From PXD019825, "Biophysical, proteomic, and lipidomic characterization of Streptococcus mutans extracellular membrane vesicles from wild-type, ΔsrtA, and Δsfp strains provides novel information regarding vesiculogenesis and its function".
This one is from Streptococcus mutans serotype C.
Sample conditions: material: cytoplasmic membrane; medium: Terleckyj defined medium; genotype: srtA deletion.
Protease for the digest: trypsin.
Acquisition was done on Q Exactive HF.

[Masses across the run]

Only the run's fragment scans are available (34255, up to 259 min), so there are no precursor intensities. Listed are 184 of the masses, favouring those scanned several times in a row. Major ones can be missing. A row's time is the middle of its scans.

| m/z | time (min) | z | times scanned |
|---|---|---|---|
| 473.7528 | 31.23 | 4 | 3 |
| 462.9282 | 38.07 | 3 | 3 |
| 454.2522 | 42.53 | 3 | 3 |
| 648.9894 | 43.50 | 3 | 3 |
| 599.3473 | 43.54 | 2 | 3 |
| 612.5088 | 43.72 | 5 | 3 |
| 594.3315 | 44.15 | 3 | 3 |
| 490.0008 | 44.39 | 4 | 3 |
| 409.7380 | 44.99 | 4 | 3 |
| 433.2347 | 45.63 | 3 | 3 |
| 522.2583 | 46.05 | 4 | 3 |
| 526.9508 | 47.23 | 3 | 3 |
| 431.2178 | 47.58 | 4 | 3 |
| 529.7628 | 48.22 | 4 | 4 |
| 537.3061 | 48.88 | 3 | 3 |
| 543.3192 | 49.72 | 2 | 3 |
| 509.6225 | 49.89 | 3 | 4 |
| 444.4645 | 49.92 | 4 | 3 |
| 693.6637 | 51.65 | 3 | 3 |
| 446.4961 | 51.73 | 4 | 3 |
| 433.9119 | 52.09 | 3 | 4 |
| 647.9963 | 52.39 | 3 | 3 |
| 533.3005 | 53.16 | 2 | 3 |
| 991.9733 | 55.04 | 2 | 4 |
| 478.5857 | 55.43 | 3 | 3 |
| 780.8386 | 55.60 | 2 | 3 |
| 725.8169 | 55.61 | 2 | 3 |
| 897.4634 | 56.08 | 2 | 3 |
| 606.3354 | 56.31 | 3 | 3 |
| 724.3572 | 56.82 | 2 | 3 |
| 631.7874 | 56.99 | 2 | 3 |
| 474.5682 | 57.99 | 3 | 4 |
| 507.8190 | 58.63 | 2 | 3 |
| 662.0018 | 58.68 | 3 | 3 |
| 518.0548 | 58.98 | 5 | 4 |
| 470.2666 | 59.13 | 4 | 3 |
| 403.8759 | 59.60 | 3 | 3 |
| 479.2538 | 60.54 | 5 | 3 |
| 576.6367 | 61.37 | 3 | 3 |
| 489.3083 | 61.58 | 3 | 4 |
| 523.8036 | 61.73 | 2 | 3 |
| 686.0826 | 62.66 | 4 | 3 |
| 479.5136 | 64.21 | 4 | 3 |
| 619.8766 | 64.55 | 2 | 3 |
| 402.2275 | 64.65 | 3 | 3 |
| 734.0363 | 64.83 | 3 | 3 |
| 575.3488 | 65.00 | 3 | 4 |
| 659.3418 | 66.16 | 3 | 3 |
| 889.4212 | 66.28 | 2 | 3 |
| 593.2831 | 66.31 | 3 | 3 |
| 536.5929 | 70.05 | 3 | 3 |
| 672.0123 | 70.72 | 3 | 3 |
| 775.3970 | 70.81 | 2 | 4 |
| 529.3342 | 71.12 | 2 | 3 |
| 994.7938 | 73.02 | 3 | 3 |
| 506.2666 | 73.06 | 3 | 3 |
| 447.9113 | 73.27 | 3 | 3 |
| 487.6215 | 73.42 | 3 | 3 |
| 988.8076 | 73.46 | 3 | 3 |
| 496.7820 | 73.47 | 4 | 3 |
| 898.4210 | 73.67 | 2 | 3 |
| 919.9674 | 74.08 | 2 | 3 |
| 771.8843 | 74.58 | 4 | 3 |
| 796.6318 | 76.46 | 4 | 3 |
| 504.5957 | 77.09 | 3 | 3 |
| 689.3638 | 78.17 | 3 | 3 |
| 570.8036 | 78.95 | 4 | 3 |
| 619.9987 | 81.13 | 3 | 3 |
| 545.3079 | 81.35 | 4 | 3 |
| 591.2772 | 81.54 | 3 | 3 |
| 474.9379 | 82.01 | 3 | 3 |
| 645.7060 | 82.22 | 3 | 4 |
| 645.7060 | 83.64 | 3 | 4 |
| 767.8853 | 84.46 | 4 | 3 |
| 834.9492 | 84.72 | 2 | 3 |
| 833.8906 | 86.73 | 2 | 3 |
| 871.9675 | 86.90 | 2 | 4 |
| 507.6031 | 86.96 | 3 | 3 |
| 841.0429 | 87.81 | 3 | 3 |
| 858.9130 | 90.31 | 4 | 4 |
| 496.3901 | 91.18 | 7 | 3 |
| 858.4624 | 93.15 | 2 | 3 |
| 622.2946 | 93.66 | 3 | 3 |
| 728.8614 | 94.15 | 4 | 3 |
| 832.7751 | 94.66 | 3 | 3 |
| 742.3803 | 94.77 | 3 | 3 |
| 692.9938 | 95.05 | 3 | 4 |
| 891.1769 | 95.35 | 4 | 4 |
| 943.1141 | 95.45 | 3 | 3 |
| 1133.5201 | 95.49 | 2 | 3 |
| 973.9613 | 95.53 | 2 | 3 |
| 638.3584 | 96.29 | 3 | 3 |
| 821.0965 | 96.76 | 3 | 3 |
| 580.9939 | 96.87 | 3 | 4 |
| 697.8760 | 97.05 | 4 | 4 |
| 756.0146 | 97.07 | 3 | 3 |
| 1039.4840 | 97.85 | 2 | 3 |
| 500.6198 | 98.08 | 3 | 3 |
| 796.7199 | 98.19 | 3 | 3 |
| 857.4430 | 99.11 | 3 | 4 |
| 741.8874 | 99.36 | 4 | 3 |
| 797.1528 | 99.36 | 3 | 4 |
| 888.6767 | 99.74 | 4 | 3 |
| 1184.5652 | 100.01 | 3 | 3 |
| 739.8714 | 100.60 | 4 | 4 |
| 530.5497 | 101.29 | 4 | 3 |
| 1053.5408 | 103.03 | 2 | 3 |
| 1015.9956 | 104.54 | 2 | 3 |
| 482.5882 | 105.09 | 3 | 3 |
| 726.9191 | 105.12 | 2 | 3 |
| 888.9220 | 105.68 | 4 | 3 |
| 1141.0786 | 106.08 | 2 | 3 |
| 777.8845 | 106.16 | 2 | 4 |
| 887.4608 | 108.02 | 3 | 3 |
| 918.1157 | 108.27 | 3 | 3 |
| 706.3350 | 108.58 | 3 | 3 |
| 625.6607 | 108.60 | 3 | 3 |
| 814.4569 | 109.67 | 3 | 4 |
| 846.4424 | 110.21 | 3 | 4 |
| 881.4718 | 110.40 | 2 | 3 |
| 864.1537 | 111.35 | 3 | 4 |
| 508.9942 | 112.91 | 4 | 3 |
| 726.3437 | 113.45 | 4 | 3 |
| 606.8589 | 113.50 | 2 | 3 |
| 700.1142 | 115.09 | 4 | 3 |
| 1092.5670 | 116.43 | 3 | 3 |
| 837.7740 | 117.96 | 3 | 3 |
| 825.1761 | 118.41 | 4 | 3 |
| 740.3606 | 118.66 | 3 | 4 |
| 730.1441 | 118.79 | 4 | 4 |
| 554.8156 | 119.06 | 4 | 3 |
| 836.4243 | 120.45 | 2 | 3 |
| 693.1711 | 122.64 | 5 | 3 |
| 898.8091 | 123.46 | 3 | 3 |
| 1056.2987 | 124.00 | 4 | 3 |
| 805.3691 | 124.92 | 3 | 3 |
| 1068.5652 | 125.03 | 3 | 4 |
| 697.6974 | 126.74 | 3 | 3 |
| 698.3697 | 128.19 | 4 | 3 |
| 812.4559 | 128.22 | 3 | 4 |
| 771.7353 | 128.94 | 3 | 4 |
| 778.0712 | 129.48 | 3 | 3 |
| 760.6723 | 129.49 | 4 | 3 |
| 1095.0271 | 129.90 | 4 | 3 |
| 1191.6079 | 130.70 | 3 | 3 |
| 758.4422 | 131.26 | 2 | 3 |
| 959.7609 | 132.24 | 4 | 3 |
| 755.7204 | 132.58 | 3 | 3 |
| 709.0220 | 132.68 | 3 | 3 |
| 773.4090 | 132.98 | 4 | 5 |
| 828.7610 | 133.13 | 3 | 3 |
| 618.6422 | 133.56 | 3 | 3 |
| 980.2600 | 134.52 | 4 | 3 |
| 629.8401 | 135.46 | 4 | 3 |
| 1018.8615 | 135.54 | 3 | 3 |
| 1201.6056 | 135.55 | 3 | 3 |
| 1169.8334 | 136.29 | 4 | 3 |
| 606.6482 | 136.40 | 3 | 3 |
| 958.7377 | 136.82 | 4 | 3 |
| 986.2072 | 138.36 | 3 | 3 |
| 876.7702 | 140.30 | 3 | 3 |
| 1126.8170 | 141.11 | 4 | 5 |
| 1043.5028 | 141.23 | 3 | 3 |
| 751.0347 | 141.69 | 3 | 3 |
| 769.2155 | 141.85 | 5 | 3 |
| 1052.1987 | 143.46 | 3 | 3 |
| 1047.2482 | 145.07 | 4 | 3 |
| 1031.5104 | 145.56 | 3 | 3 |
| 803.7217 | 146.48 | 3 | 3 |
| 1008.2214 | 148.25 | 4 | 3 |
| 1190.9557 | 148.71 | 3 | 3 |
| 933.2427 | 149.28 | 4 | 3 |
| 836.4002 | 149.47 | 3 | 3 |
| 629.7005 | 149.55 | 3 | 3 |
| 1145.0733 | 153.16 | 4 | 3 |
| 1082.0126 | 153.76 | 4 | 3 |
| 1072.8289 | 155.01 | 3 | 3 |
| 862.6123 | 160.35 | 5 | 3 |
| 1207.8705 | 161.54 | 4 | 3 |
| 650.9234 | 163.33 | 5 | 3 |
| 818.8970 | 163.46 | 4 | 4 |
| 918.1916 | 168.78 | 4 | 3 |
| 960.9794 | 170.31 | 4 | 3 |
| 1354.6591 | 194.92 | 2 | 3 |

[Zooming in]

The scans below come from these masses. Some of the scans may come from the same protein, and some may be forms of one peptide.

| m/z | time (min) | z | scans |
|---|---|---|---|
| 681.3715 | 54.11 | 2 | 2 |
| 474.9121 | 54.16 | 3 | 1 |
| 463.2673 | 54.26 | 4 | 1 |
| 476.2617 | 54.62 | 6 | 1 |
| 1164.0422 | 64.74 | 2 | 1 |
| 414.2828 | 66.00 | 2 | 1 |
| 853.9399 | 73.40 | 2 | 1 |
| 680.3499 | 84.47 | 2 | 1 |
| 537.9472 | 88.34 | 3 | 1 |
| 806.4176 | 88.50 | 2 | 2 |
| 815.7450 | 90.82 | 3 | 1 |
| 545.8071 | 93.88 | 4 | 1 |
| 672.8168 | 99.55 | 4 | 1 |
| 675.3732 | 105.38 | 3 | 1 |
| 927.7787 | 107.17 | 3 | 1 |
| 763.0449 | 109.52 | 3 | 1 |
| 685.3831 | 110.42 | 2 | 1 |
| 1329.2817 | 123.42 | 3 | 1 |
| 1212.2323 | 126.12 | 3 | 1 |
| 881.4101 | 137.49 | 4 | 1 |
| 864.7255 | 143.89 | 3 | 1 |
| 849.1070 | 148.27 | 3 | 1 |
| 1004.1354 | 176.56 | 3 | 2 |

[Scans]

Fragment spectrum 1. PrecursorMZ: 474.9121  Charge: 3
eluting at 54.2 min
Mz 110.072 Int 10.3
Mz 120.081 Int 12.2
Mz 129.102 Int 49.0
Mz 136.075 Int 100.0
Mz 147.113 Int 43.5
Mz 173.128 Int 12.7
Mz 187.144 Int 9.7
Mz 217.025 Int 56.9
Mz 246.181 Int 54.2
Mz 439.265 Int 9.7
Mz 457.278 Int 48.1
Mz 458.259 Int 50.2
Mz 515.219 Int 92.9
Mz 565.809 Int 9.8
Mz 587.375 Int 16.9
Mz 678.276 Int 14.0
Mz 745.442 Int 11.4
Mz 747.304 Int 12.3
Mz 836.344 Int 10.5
Top candidate: RNEDYSALLDVK (prob. 90%)
Assigned peaks: imm. Y 136.08 | b4+ 515.22 | y2+ 246.18 | y1-H2O+ 129.10 | y1+ 147.11 | y5+ 587.38 | b5+ 678.28 | b6-H2O+ 747.30 | y7+ 745.44 | b7+ 836.34

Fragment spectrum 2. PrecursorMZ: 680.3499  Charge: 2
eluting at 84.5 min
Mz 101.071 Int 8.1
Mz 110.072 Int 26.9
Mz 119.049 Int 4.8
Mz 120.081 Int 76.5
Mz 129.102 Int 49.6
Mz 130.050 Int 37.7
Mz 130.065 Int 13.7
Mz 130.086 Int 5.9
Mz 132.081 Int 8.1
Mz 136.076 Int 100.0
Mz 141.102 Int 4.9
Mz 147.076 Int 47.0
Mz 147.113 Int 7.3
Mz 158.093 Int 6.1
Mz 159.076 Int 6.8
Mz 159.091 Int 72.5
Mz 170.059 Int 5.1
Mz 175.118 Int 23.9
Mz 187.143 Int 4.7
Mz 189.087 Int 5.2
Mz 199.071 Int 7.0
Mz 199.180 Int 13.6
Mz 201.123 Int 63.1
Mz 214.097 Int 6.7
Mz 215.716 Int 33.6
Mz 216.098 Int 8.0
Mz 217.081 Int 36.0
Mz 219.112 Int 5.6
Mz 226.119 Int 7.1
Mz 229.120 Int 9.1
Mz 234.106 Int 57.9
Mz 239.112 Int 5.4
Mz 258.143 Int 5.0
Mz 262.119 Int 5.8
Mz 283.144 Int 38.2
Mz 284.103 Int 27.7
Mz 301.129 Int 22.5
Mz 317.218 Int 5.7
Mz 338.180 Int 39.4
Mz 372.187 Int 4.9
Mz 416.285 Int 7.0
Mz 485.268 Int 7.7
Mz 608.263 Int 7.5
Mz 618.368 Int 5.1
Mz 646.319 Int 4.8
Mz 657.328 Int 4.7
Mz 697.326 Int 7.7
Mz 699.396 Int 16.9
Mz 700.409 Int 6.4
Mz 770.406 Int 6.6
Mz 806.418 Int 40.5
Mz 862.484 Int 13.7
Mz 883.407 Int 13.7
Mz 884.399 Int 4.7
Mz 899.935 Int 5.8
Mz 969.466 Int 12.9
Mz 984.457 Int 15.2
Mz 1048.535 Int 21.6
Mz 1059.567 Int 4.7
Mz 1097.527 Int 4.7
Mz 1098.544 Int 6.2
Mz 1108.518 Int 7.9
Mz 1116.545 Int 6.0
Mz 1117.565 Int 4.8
Top candidate: WNIDKIADGLSQ (prob. 90%)
Assigned peaks: imm. W 159.09 | y2+ 234.11 | y1+ 147.08 | y1-NH3+ 130.05 | y2-NH3+ 217.08 | b2-NH3+ 284.10 | b2+ 301.13 | imm. Q 101.07 | y2-H2O+ 216.10 | b6+ 770.41 | int(GLS) 258.14 | b5+ 657.33 | y10+ 1059.57

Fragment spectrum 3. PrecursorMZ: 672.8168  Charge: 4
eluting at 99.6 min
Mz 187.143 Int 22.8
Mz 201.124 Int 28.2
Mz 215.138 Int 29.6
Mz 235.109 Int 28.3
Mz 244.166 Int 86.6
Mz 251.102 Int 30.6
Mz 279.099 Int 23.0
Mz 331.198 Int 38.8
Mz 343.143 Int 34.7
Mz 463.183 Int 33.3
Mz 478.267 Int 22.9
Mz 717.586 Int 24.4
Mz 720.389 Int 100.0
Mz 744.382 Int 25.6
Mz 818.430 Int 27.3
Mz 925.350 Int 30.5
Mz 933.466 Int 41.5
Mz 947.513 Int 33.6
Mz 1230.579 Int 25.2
Top candidate: HFNHEMEISSWGGPMNILEFSPK as its M+1 isotope (prob. 90%)
Assigned peaks: y6+ 720.39 | y2+ 244.17 | y3+ 331.20 | int(PMN) 343.14 | y8+ 947.51 | b7++ 463.18 | b7+ 925.35 | int(FS) 235.11 | int(IS) 201.12 | y4+ 478.27

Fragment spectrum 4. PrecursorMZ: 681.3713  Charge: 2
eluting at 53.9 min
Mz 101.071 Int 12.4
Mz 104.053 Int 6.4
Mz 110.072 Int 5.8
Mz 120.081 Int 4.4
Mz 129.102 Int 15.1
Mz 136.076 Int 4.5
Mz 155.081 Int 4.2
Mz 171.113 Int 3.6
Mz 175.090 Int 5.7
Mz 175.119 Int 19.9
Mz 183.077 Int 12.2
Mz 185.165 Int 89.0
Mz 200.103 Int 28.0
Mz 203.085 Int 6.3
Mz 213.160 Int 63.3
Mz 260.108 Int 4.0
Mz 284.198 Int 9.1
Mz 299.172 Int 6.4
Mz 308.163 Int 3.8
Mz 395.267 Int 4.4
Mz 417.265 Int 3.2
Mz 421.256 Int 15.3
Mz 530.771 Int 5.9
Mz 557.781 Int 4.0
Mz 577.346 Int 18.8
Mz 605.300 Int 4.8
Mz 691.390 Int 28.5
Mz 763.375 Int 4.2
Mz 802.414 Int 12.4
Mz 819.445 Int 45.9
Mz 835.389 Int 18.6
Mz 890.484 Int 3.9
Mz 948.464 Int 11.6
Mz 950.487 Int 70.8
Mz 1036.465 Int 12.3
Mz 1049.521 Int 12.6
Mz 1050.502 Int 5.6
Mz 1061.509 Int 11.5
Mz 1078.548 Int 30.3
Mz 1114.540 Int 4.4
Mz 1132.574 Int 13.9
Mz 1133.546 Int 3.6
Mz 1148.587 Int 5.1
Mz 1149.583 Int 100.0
Top candidate: IVAQMQNGVFVR (prob. 99%)
Assigned peaks: y10+ 1149.58 | a2+ 185.17 | y8+ 950.49 | b2+ 213.16 | y7+ 819.45 | y9+ 1078.55 | y6+ 691.39 | int(AQ) 200.10 | y1+ 175.12 | y5+ 577.35 | y3+ 421.26 | y7-NH3+ 802.41 | imm. Q 101.07 | b3+ 284.20 | imm. M 104.05 | int(VAQ) 299.17 | imm. F 120.08 | int(QM) 260.11 | int(VA) 171.11

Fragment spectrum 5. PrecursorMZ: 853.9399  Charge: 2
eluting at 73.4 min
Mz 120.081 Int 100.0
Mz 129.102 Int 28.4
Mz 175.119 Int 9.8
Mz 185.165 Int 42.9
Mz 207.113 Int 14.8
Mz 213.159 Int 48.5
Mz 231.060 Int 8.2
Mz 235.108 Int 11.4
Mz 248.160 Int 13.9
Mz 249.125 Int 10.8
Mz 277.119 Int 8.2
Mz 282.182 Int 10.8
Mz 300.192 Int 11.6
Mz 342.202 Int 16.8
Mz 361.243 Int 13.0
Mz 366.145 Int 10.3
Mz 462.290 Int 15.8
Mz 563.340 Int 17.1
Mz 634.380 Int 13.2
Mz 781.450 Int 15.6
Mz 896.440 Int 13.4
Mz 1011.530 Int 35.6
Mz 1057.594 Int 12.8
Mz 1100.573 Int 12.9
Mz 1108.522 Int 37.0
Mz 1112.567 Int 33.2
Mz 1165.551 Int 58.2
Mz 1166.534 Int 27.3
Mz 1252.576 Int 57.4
Top candidate: VLELSGPDNTEYTIR (prob. 90%)
Assigned peaks: y10+ 1165.55 | y11+ 1252.58 | b2+ 213.16 | a2+ 185.17 | y9+ 1108.52 | b3+ 342.20 | y7+ 896.44 | y1+ 175.12

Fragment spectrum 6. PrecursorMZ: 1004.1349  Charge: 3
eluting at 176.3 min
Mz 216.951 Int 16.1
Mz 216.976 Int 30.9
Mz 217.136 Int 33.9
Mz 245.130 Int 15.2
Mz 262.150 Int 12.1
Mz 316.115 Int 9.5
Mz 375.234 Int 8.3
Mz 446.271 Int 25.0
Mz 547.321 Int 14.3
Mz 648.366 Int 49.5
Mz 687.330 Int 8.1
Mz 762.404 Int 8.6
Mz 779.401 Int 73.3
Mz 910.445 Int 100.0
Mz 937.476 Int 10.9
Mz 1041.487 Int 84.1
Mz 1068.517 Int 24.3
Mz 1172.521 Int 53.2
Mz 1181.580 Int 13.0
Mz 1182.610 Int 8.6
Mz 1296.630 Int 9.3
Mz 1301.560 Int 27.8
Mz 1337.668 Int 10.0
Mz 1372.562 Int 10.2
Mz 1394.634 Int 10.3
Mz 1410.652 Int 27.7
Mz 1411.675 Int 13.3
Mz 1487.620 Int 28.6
Top candidate: IMEAEIIHMIDNIDAEMMMMTTALSR (prob. 99%)
Assigned peaks: y8+ 910.45 | y9+ 1041.49 | y7+ 779.40 | y10+ 1172.52 | y6+ 648.37 | a2+ 217.14 | y13+ 1487.62 | y11+ 1301.56 | b12+ 1410.65 | y4+ 446.27 | b9+ 1068.52 | b2+ 245.13 | y5+ 547.32 | y2+ 262.15 | b8+ 937.48 | int(DAE) 316.12 | b11+ 1296.63 | y3+ 375.23 | b6+ 687.33

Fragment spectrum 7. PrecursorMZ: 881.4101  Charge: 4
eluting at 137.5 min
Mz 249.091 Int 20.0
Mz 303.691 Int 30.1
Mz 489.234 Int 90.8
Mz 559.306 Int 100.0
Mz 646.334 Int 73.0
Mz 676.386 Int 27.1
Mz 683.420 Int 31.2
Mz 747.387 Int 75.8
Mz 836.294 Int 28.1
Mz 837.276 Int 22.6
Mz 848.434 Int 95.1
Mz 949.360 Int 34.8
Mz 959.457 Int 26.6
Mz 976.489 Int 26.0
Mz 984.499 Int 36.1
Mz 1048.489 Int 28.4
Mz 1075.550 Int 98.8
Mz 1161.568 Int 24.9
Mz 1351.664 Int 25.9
Top candidate: TM(+15.99)GDDWNLFDGDSNPLYDVYIVQTTSPSEVK (prob. 90%)
Assigned peaks: y5+ 559.31 | y10+ 1075.55 | y8+ 848.43 | int(PLYD) 489.23 | y7+ 747.39 | y6+ 646.33 | b8+ 949.36 | b7+ 836.29 | y9-NH3+ 959.46 | y9+ 976.49 | b2+ 249.09

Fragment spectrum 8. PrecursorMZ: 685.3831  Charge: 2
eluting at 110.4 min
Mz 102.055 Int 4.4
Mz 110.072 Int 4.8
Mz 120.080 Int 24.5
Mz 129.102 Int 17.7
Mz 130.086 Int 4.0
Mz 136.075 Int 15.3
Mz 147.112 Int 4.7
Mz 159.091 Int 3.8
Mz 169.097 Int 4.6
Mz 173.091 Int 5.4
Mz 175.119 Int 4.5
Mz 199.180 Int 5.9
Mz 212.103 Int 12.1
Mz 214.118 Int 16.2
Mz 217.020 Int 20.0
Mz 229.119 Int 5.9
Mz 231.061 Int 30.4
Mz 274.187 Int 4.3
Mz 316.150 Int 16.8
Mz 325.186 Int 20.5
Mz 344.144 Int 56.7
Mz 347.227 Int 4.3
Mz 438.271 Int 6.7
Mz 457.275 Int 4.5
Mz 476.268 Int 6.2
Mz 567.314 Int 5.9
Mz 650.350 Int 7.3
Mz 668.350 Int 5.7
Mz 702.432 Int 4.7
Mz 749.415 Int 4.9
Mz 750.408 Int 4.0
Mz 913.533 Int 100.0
Top candidate: no reliable match

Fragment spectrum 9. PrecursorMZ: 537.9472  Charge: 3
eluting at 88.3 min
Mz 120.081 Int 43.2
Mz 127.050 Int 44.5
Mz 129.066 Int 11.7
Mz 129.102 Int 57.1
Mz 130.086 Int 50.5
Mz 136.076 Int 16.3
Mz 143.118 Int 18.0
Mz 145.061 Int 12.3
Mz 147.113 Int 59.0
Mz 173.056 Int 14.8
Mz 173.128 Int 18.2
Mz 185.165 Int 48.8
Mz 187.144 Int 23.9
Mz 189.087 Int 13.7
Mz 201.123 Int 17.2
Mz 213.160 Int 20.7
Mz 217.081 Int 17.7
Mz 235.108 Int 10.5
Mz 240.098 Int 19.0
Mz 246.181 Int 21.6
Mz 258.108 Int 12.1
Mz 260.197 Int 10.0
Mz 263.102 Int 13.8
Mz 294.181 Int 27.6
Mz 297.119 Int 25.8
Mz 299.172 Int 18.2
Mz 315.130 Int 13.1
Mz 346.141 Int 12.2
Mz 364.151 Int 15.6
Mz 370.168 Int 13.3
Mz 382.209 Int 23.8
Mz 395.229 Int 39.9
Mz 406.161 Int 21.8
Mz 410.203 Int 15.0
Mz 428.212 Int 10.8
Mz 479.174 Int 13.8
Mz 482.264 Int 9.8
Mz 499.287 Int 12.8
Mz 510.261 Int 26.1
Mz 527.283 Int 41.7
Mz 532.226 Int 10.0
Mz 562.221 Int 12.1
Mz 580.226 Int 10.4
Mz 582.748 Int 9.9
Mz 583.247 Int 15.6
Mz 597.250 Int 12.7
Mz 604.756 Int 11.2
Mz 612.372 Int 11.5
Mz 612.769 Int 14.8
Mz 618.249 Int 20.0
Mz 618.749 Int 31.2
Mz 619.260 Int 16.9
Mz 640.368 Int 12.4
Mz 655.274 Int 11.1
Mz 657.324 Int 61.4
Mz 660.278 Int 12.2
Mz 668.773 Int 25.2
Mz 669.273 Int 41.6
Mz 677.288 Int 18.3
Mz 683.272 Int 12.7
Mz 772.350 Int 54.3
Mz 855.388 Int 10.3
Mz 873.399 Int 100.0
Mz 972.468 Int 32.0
Top candidate: LVEQGIVTDFDTFK (prob. 99%)
Assigned peaks: y7+ 873.40 | y5+ 657.32 | y1+ 147.11 | y1-H2O+ 129.10 | y6+ 772.35 | y1-NH3+ 130.09 | a2+ 185.17 | imm. F 120.08 | b5+ 527.28 | y3+ 395.23 | y8+ 972.47 | y2+ 294.18 | y4+ 510.26 | int(EQG-H2O) 297.12 | b2+ 213.16 | int(EQ-H2O) 240.10 | int(VT-CO) 173.13 | int(QGI) 299.17 | int(TD) 217.08 | int(VT) 201.12 | int(TDF) 364.15 | int(DF) 263.10 | int(TDFD) 479.17 | int(TD-CO) 189.09 | int(EQG) 315.13 | a5+ 499.29 | b6+ 640.37 | int(TDF-H2O) 346.14 | int(EQ) 258.11 | a6+ 612.37 | int(EQGI) 428.21 | int(DF-CO) 235.11 | y7-H2O+ 855.39

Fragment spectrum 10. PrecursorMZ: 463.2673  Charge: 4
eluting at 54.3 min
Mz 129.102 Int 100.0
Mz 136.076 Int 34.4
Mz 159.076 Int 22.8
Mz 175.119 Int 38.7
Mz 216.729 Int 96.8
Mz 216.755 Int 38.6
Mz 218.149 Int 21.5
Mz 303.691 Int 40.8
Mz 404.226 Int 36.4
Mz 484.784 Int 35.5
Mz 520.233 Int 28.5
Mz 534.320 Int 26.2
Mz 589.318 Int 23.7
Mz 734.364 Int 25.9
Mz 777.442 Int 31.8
Top candidate: VPTKEEVVANIERPLR (prob. 60%); alternatively something unlisted (prob. 40%)
Assigned peaks: y1+ 175.12 | y8++ 484.78 | y9++ 534.32

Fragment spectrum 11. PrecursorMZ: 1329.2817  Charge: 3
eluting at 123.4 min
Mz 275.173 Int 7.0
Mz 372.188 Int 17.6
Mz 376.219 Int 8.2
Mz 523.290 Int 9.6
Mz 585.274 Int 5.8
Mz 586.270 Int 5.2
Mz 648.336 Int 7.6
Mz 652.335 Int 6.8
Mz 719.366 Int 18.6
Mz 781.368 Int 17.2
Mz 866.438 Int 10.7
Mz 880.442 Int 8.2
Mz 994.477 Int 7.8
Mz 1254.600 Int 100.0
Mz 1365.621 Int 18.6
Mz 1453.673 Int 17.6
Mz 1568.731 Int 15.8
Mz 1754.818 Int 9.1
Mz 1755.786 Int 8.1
Top candidate: AGKDYLAFTFQDDSGEISGNLWDAQPYNVEEFTAGK as its M+2 isotope (prob. 85%); alternatively something unlisted (prob. 15%)
Assigned peaks: y11+ 1254.60 | b7+ 719.37 | b25++ 1365.62 | b4+ 372.19 | y13+ 1453.67 | y7+ 781.37 | y14+ 1568.73 | b8+ 866.44 | y5+ 523.29 | y15+ 1754.82 | y8+ 880.44 | y4+ 376.22 | y9+ 994.48 | b6+ 648.34 | y3+ 275.17 | y6+ 652.34

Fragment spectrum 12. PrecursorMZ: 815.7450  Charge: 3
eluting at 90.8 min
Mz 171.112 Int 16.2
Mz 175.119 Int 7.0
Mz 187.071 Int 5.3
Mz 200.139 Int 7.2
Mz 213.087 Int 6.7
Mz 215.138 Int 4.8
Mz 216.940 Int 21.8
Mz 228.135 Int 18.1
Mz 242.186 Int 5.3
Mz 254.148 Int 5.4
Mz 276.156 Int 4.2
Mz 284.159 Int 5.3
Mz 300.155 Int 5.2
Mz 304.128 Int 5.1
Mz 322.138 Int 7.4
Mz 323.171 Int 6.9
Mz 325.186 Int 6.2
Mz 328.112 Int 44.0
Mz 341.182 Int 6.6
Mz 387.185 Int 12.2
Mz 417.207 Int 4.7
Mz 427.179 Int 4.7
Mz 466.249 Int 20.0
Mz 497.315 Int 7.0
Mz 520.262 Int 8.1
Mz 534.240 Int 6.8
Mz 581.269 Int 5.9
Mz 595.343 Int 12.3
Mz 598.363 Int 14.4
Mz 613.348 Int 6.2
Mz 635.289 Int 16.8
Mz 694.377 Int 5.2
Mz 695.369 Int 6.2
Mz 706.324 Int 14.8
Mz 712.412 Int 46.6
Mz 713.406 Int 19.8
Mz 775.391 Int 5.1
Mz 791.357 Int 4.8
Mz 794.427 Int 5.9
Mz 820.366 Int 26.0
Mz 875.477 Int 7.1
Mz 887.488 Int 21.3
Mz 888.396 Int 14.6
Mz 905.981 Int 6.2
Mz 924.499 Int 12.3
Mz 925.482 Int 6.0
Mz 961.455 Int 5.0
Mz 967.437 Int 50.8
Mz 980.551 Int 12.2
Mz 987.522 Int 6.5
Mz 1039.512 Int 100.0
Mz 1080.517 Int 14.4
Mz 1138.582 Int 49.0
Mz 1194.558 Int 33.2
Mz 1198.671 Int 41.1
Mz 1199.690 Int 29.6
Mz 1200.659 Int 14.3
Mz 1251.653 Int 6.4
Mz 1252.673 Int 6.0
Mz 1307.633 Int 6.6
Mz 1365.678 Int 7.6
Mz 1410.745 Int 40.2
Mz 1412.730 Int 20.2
Top candidate: LRQVTNPDDVINLFNATEEEK (prob. 99%)
Assigned peaks: b9+ 1039.51 | y8+ 967.44 | b10+ 1138.58 | b6+ 712.41 | int(PDD) 328.11 | y10+ 1194.56 | y7+ 820.37 | int(QV) 228.14 | y5+ 635.29 | y6+ 706.32 | b5+ 598.36 | y9+ 1080.52 | b8+ 924.50 | y3-H2O+ 387.19 | b9++ 520.26 | int(QV-CO) 200.14 | b4+ 497.32 | y4+ 534.24 | int(PD) 213.09 | y11+ 1307.63 | b11+ 1251.65 | b16++ 905.98 | int(PDDV) 427.18 | y2+ 276.16

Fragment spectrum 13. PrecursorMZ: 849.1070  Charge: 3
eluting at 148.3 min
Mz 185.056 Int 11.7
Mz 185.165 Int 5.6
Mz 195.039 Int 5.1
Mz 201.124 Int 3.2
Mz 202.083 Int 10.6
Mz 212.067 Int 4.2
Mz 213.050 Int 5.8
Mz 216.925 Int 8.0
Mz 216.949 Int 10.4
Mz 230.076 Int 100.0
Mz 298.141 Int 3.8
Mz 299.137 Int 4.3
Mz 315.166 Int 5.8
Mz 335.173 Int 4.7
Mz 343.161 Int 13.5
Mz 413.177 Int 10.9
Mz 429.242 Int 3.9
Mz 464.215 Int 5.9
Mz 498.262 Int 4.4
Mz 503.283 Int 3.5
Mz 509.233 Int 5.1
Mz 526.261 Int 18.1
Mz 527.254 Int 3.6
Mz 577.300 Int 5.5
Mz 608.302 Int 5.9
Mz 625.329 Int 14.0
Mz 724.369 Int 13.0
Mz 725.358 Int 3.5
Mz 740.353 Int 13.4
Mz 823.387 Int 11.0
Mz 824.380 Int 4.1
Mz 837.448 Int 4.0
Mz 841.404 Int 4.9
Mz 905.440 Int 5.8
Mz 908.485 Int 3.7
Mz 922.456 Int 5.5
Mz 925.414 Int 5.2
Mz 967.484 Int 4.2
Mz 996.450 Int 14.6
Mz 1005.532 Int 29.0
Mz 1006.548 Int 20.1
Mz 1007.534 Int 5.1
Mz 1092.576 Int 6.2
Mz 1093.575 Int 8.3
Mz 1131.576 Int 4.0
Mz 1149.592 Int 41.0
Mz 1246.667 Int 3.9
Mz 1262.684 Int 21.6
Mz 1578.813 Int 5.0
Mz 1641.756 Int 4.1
Top candidate: none found

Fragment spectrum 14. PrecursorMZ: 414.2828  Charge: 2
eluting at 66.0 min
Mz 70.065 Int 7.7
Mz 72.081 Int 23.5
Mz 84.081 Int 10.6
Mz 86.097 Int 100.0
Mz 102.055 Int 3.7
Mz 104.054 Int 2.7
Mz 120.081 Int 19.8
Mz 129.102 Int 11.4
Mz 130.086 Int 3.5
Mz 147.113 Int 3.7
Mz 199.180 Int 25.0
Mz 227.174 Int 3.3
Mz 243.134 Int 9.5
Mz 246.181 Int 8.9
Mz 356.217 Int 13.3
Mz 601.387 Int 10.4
Top candidate: LLELIVK (prob. 99%)
Assigned peaks: imm. L/I 86.10 | a2+ 199.18 | imm. V 72.08 | b3+ 356.22 | y1-H2O+ 129.10 | imm. K-NH3 84.08 | y5+ 601.39 | int(LE) 243.13 | y2+ 246.18 | imm. E 102.06 | y1+ 147.11 | y1-NH3+ 130.09 | b2+ 227.17

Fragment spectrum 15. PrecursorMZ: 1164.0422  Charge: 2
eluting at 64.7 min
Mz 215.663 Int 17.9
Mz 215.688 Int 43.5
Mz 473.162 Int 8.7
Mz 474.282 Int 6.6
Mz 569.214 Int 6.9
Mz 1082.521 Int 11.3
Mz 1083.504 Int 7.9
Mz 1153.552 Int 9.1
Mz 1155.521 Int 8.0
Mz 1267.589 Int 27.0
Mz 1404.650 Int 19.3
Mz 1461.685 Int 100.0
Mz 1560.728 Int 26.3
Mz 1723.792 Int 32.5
Top candidate: NSDSSIYVGHNASYQTEWLR (prob. 90%)
Assigned peaks: y12+ 1461.69 | y14+ 1723.79 | y10+ 1267.59 | y13+ 1560.73 | y11+ 1404.65 | y8+ 1082.52 | y9+ 1153.55 | b5-H2O+ 473.16 | precursor-NH3++ 1155.52 | y3+ 474.28

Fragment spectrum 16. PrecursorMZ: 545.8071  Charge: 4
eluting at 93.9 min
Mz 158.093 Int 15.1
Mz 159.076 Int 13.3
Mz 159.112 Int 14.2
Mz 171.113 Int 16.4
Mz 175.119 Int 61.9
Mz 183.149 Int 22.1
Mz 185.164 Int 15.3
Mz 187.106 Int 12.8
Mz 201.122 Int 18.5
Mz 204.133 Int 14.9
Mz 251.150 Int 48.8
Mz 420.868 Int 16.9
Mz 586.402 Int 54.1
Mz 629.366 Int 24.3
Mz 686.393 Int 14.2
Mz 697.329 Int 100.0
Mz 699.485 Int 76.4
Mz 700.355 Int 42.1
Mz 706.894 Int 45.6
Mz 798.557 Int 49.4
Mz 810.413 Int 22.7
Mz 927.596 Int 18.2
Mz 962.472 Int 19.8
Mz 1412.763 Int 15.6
Top candidate: HLVSMEILSNEEVLGLIKR (prob. 99%)
Assigned peaks: b6+ 697.33 | y6+ 699.49 | y1+ 175.12 | y5+ 586.40 | y7+ 798.56 | b2+ 251.15 | y11++ 629.37 | b7+ 810.41 | int(LS) 201.12 | y8+ 927.60 | int(LG) 171.11 | y1-NH3+ 158.09 | int(VS-CO) 159.11 | int(VS) 187.11

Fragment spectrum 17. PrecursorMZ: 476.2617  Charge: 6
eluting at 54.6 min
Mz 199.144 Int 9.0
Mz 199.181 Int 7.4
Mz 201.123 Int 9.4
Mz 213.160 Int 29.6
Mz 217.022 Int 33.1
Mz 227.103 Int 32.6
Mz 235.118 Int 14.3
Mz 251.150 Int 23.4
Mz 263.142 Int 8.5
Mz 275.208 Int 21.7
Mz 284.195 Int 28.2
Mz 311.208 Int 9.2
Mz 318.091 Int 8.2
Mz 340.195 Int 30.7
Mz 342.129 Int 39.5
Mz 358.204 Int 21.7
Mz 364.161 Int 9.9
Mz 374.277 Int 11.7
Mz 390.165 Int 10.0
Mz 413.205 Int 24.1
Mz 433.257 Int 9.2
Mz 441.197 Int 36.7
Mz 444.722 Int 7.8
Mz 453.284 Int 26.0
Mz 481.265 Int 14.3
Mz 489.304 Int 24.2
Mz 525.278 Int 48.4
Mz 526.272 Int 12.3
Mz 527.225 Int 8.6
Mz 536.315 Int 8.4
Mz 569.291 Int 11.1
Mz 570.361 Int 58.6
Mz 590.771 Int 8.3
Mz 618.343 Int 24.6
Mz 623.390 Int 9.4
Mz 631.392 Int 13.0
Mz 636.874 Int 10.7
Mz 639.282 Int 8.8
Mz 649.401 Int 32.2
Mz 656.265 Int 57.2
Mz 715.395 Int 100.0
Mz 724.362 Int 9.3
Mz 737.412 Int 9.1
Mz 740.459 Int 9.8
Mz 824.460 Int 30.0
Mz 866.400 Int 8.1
Top candidate: VVLHSIVPVGRDPHEYEPLPEDVKK (prob. 90%)
Assigned peaks: y6+ 715.40 | b11-H2O++ 570.36 | int(PHEYE) 656.27 | int(PVGRD) 525.28 | int(PED) 342.13 | int(PEDV) 441.20 | b6+ 649.40 | y5+ 618.34 | y4+ 489.30 | y2+ 275.21 | y6++ 358.20 | b6-H2O+ 631.39 | y3+ 374.28 | int(PEDVK) 569.29 | b12++ 636.87 | int(YEP) 390.17 | int(PHE) 364.16 | b2+ 199.14 | int(PHEY) 527.23 | b5+ 536.32

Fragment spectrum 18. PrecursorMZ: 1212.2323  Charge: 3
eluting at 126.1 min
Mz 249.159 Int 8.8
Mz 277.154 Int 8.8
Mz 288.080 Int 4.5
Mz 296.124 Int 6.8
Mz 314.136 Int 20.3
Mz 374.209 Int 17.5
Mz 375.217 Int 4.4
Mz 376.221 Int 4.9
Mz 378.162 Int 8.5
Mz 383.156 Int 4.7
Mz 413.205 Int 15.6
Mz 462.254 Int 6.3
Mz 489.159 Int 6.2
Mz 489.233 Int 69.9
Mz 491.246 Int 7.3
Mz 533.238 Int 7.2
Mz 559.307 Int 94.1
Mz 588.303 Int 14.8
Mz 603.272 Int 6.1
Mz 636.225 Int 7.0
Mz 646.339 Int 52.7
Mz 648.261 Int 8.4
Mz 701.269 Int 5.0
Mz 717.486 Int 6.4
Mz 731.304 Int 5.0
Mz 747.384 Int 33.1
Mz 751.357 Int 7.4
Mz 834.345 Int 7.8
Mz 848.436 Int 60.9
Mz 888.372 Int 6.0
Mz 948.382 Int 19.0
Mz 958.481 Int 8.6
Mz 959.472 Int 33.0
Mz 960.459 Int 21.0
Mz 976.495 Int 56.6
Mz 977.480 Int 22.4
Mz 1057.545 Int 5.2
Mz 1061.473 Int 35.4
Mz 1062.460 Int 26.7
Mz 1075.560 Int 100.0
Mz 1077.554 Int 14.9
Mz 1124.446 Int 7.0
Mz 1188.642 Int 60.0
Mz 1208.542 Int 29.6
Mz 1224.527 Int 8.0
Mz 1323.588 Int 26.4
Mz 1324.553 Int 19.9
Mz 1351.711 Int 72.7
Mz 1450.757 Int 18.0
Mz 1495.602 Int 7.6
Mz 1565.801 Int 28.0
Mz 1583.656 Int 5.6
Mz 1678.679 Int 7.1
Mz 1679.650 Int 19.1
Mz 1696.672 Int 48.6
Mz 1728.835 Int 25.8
Against scan 7, the neutral mass is about 112.06 Da heavier. Shared peaks include scan 7's y5+, y6+, y7+, y8+, y9+ and y10+.
Top candidate: KTMGDDWNLFDGDSNPLYDVYIVQTTSPSEVK (prob. 99%)
Assigned peaks: y10+ 1075.56 | y5+ 559.31 | y12+ 1351.71 | int(PLYD) 489.23 | y8+ 848.44 | y11+ 1188.64 | y9+ 976.50 | y6+ 646.34 | b15+ 1696.67 | b9+ 1061.47 | y7+ 747.38 | y9-NH3+ 959.47 | b10+ 1208.54 | y14+ 1565.80 | b11+ 1323.59 | y15+ 1728.84 | int(PSE) 314.14 | b15-NH3+ 1679.65 | b8+ 948.38 | y13+ 1450.76 | int(PLY) 374.21 | int(PSEV) 413.21 | int(PLYDV) 588.30 | int(LY) 277.15 | int(LY-CO) 249.16 | y9-H2O+ 958.48 | int(YDV) 378.16 | b6+ 648.26 | b7+ 834.35 | b13+ 1495.60 | int(LYDV) 491.25 | b5+ 533.24 | b15-H2O+ 1678.68 | int(PSE-H2O) 296.12 | y4+ 462.25 | b16-H2O++ 888.37 | y10-H2O+ 1057.55 | int(VYI) 376.22 | int(GDD) 288.08 | y3+ 375.22

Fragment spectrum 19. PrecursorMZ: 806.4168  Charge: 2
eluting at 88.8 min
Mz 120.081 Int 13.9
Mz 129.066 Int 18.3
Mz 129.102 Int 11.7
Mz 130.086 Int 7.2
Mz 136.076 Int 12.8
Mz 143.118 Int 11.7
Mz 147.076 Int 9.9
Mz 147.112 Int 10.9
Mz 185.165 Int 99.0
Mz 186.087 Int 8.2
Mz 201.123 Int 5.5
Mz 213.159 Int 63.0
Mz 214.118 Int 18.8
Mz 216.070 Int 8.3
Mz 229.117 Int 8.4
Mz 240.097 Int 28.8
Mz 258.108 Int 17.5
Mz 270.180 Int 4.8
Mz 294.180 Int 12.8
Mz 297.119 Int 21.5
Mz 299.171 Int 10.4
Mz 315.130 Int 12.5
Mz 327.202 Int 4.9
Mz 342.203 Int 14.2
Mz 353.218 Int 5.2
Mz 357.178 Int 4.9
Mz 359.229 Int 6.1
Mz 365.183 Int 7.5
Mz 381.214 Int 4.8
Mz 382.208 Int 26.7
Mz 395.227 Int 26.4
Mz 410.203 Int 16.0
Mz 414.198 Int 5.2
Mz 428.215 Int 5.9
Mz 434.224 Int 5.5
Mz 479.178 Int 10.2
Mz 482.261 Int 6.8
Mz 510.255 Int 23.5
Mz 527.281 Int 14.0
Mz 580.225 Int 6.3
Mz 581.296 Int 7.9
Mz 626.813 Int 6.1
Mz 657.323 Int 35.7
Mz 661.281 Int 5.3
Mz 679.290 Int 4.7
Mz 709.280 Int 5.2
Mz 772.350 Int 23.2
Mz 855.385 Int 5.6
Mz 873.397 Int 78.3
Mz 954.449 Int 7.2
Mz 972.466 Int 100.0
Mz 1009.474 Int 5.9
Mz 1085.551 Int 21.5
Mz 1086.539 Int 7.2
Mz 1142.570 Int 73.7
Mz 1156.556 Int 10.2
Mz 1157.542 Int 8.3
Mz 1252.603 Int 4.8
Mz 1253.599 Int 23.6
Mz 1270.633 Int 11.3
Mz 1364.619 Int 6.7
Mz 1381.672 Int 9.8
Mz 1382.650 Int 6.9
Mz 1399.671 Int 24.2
Same neutral mass as scan 9, in a different charge state and at about the same time. Shared peaks include scan 9's y1+, y2+, y3+, y4+, y5+, y6+, y7+ and y8+.
Top candidate: LVEQGIVTDFDTFK (prob. 99%)
Assigned peaks: y8+ 972.47 | a2+ 185.17 | y7+ 873.40 | y10+ 1142.57 | b2+ 213.16 | y5+ 657.32 | int(EQ-H2O) 240.10 | y3+ 395.23 | y12+ 1399.67 | y11-NH3+ 1253.60 | y4+ 510.26 | y6+ 772.35 | int(EQG-H2O) 297.12 | y9+ 1085.55 | int(EQ) 258.11 | b3+ 342.20 | b5+ 527.28 | imm. F 120.08 | y2+ 294.18 | int(EQG) 315.13 | y1-H2O+ 129.10 | y11+ 1270.63 | y1+ 147.11 | int(QGI) 299.17 | int(TDFD) 479.18 | y12-H2O+ 1381.67 | int(VE) 229.12 | int(QG) 186.09 | y1-NH3+ 130.09 | y8-H2O+ 954.45 | y12-NH3+ 1382.65 | y11-H2O++ 626.81 | int(EQGI) 428.22 | y7-H2O+ 855.39 | int(VT) 201.12 | int(VEQG) 414.20 | int(VEQ) 357.18 | int(GIV) 270.18

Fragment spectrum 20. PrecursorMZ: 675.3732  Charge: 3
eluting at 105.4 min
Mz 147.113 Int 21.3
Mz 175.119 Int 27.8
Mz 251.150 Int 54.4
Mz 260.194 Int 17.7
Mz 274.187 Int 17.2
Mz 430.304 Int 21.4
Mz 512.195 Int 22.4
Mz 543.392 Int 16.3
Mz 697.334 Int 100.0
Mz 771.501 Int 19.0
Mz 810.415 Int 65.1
Relative to scan 16, this peptide measures about 156.10 Da lighter. The peaks in common include that scan's b2+, b6+ and b7+. Moved by the same mass: that scan's y5+ to 430.30 (y4+ here), y6+ to 543.39 (y5+ here), y8+ to 771.50 (y7+ here).
Top candidate: HLVSMEILSNEEVLGLIK (prob. 90%)
Assigned peaks: b6+ 697.33 | b7+ 810.42 | b2+ 251.15 | y4+ 430.30 | y1+ 147.11 | y7+ 771.50 | y2+ 260.19 | y5+ 543.39

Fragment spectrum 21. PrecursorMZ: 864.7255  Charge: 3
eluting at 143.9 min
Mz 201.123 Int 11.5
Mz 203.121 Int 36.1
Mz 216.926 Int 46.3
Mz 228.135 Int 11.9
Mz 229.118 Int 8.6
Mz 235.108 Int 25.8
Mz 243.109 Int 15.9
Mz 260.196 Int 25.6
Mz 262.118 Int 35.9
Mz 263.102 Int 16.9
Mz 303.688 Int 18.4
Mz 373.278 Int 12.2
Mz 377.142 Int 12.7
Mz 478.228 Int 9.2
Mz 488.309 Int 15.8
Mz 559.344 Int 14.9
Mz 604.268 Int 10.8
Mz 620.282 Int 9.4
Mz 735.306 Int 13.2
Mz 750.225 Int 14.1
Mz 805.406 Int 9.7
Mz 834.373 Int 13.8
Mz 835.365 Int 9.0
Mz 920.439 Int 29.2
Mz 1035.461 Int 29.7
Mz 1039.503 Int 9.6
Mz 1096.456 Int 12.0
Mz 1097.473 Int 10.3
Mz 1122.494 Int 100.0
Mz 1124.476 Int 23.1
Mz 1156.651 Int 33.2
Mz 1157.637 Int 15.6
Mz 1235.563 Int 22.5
Top candidate: MVQNFDVFDFNLSDDDMADILK (prob. 99%)
Assigned peaks: y10+ 1122.49 | a2+ 203.12 | int(NF) 262.12 | y9+ 1035.46 | y8+ 920.44 | int(FD-CO) 235.11 | y2+ 260.20 | y11+ 1235.56 | int(FD) 263.10 | int(QN) 243.11 | y4+ 488.31 | y5+ 559.34 | b7+ 834.37 | b6+ 735.31 | int(NFD) 377.14 | y3+ 373.28 | b9+ 1096.46 | int(LS) 201.12 | y7+ 805.41 | b5+ 620.28 | int(DI) 229.12

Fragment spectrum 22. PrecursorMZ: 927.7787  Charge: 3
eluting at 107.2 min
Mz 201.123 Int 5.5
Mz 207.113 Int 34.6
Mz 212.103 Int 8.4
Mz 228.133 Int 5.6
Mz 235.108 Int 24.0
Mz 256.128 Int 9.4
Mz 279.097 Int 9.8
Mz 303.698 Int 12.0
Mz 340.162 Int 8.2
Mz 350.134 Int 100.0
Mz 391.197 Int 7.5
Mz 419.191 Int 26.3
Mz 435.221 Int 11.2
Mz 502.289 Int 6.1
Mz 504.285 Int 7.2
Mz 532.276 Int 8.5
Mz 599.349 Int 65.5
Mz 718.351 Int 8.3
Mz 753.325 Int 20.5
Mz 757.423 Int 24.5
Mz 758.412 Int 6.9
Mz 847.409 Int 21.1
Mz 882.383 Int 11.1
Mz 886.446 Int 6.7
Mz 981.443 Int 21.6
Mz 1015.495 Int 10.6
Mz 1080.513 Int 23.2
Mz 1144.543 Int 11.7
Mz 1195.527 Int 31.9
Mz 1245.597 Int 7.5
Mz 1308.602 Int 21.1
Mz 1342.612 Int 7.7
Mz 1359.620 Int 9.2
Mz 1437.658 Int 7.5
Top candidate: AYDIPSAYIWEINTEEEGTPNQIK (prob. 90%)
Assigned peaks: b3+ 350.13 | y5+ 599.35 | a2+ 207.11 | int(PSAY) 419.19 | y7+ 757.42 | b2+ 235.11 | y10+ 1144.54 | y8-NH3++ 435.22 | y9+ 1015.50 | int(YD) 279.10 | int(PSA) 256.13 | y12+ 1359.62 | int(PSAYI) 532.28 | int(PN) 212.10 | b7+ 718.35 | int(PNQ) 340.16 | y12-NH3+ 1342.61 | y11+ 1245.60 | y8+ 886.45 | y4+ 502.29 | int(IN) 228.13

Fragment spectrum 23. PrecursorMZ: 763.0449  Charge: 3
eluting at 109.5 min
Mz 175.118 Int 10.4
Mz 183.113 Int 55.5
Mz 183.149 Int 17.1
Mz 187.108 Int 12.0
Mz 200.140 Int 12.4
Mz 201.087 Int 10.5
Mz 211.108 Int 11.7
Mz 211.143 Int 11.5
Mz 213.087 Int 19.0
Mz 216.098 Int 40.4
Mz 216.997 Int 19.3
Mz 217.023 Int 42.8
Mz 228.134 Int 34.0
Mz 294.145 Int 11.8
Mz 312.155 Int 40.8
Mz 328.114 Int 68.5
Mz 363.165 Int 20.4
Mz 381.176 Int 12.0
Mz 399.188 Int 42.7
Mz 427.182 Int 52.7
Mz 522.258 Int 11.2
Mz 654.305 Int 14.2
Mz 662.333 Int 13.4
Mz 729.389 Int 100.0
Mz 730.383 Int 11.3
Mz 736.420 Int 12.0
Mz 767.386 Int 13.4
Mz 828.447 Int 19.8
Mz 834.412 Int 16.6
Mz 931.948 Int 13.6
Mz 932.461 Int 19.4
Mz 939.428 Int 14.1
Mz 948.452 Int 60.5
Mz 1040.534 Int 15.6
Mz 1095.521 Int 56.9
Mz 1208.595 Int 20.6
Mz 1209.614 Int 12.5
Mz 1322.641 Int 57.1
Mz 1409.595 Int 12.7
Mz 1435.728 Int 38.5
Top candidate: (-17.03)-QVTNPDDVINLFNATEEEKK (prob. 90%)
Assigned peaks: y8+ 948.45 | y11+ 1322.64 | y9+ 1095.52 | a2+ 183.11 | b3+ 312.16 | y12+ 1435.73 | y10+ 1208.60 | y7+ 834.41 | int(PDDVIN) 654.31 | y5+ 662.33 | b3-H2O+ 294.15 | b2+ 211.11

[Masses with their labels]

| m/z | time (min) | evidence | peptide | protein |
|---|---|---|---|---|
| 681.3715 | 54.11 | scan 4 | IVAQMQNGVFVR | a variant or close relative of pyrB |
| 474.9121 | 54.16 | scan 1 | RNEDYSALLDVK | MerR family transcriptional regulator (A0AAX1K477) |
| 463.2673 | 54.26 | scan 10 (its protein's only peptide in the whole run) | VPTKEEVVANIERPLR (uncertain) | metE, if the peptide is right (rests on one peptide) |
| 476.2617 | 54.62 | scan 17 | VVLHSIVPVGRDPHEYEPLPEDVKK | sloC |
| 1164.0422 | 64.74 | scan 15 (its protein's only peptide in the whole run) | NSDSSIYVGHNASYQTEWLR | ABC transporter permease (A0AAX1K3R7) (rests on one peptide) |
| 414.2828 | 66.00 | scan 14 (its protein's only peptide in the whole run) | LLELIVK | rsfS (rests on one peptide) |
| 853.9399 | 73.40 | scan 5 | VLELSGPDNTEYTIR | 3'-5' exoribonuclease YhaM family protein (A0AAX1K0H1) |
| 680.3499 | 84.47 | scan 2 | WNIDKIADGLSQ | sloC (or a close relative) |
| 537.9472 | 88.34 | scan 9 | LVEQGIVTDFDTFK | fxpC |
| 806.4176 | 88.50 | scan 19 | LVEQGIVTDFDTFK | fxpC |
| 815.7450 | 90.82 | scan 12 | LRQVTNPDDVINLFNATEEEK | fxpC |
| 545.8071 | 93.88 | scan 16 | HLVSMEILSNEEVLGLIKR | pyrB |
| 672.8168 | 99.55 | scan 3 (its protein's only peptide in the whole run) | HFNHEMEISSWGGPMNILEFSPK as its M+1 isotope | Cof-type HAD-IIB family hydrolase (A0AAX1K0D3) (rests on one peptide) |
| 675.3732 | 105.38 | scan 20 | HLVSMEILSNEEVLGLIK | pyrB |
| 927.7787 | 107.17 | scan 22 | AYDIPSAYIWEINTEEEGTPNQIK | sloC |
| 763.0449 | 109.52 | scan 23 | (-17.03)-QVTNPDDVINLFNATEEEKK | fxpC |
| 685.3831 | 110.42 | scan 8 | unassigned | - |
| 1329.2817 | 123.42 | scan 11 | AGKDYLAFTFQDDSGEISGNLWDAQPYNVEEFTAGK as its M+2 isotope | 3'-5' exoribonuclease YhaM family protein (A0AAX1K0H1) |
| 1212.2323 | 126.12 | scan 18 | KTMGDDWNLFDGDSNPLYDVYIVQTTSPSEVK | ftsX |
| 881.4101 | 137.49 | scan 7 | TM(+15.99)GDDWNLFDGDSNPLYDVYIVQTTSPSEVK | ftsX |
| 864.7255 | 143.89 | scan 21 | MVQNFDVFDFNLSDDDMADILK | Aldo/keto reductase (A0AAX1K4W7) |
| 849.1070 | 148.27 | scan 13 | unassigned | - |
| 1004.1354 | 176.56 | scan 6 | IMEAEIIHMIDNIDAEMMMMTTALSR | 3'-5' exoribonuclease YhaM family protein (A0AAX1K0H1) |

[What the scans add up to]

- Scans 2, 17 and 22: 3 peptides of Metal ABC transporter substrate-binding lipoprotein SloC (sloC, Q9KIJ3). These scans cover residues 51-75, 211-234 and 295-306 of its 306 residues. 1 of the peptides could also come from a close relative.
- Scans 4, 16 and 20: 3 peptides of Aspartate carbamoyltransferase catalytic subunit (pyrB, Q8DUP5) or of its close relatives.
- Scans 5, 6 and 11: 3 peptides of 3'-5' exoribonuclease YhaM family protein (IGS65_006085, A0AAX1K0H1). These scans cover residues 28-63, 196-210 and 264-289 of its 322 residues.
- Scans 7 and 18: 2 peptides of Cell division protein FtsX (ftsX, Q8DTL1). These scans cover residues 120-151 of its 311 residues.
- Scans 9, 12, 19 and 23: 3 peptides of IIABC fructose/xylitol-PTS (fxpC, Q8KWT9). These scans cover residues 32-45 and 133-154 of its 655 residues.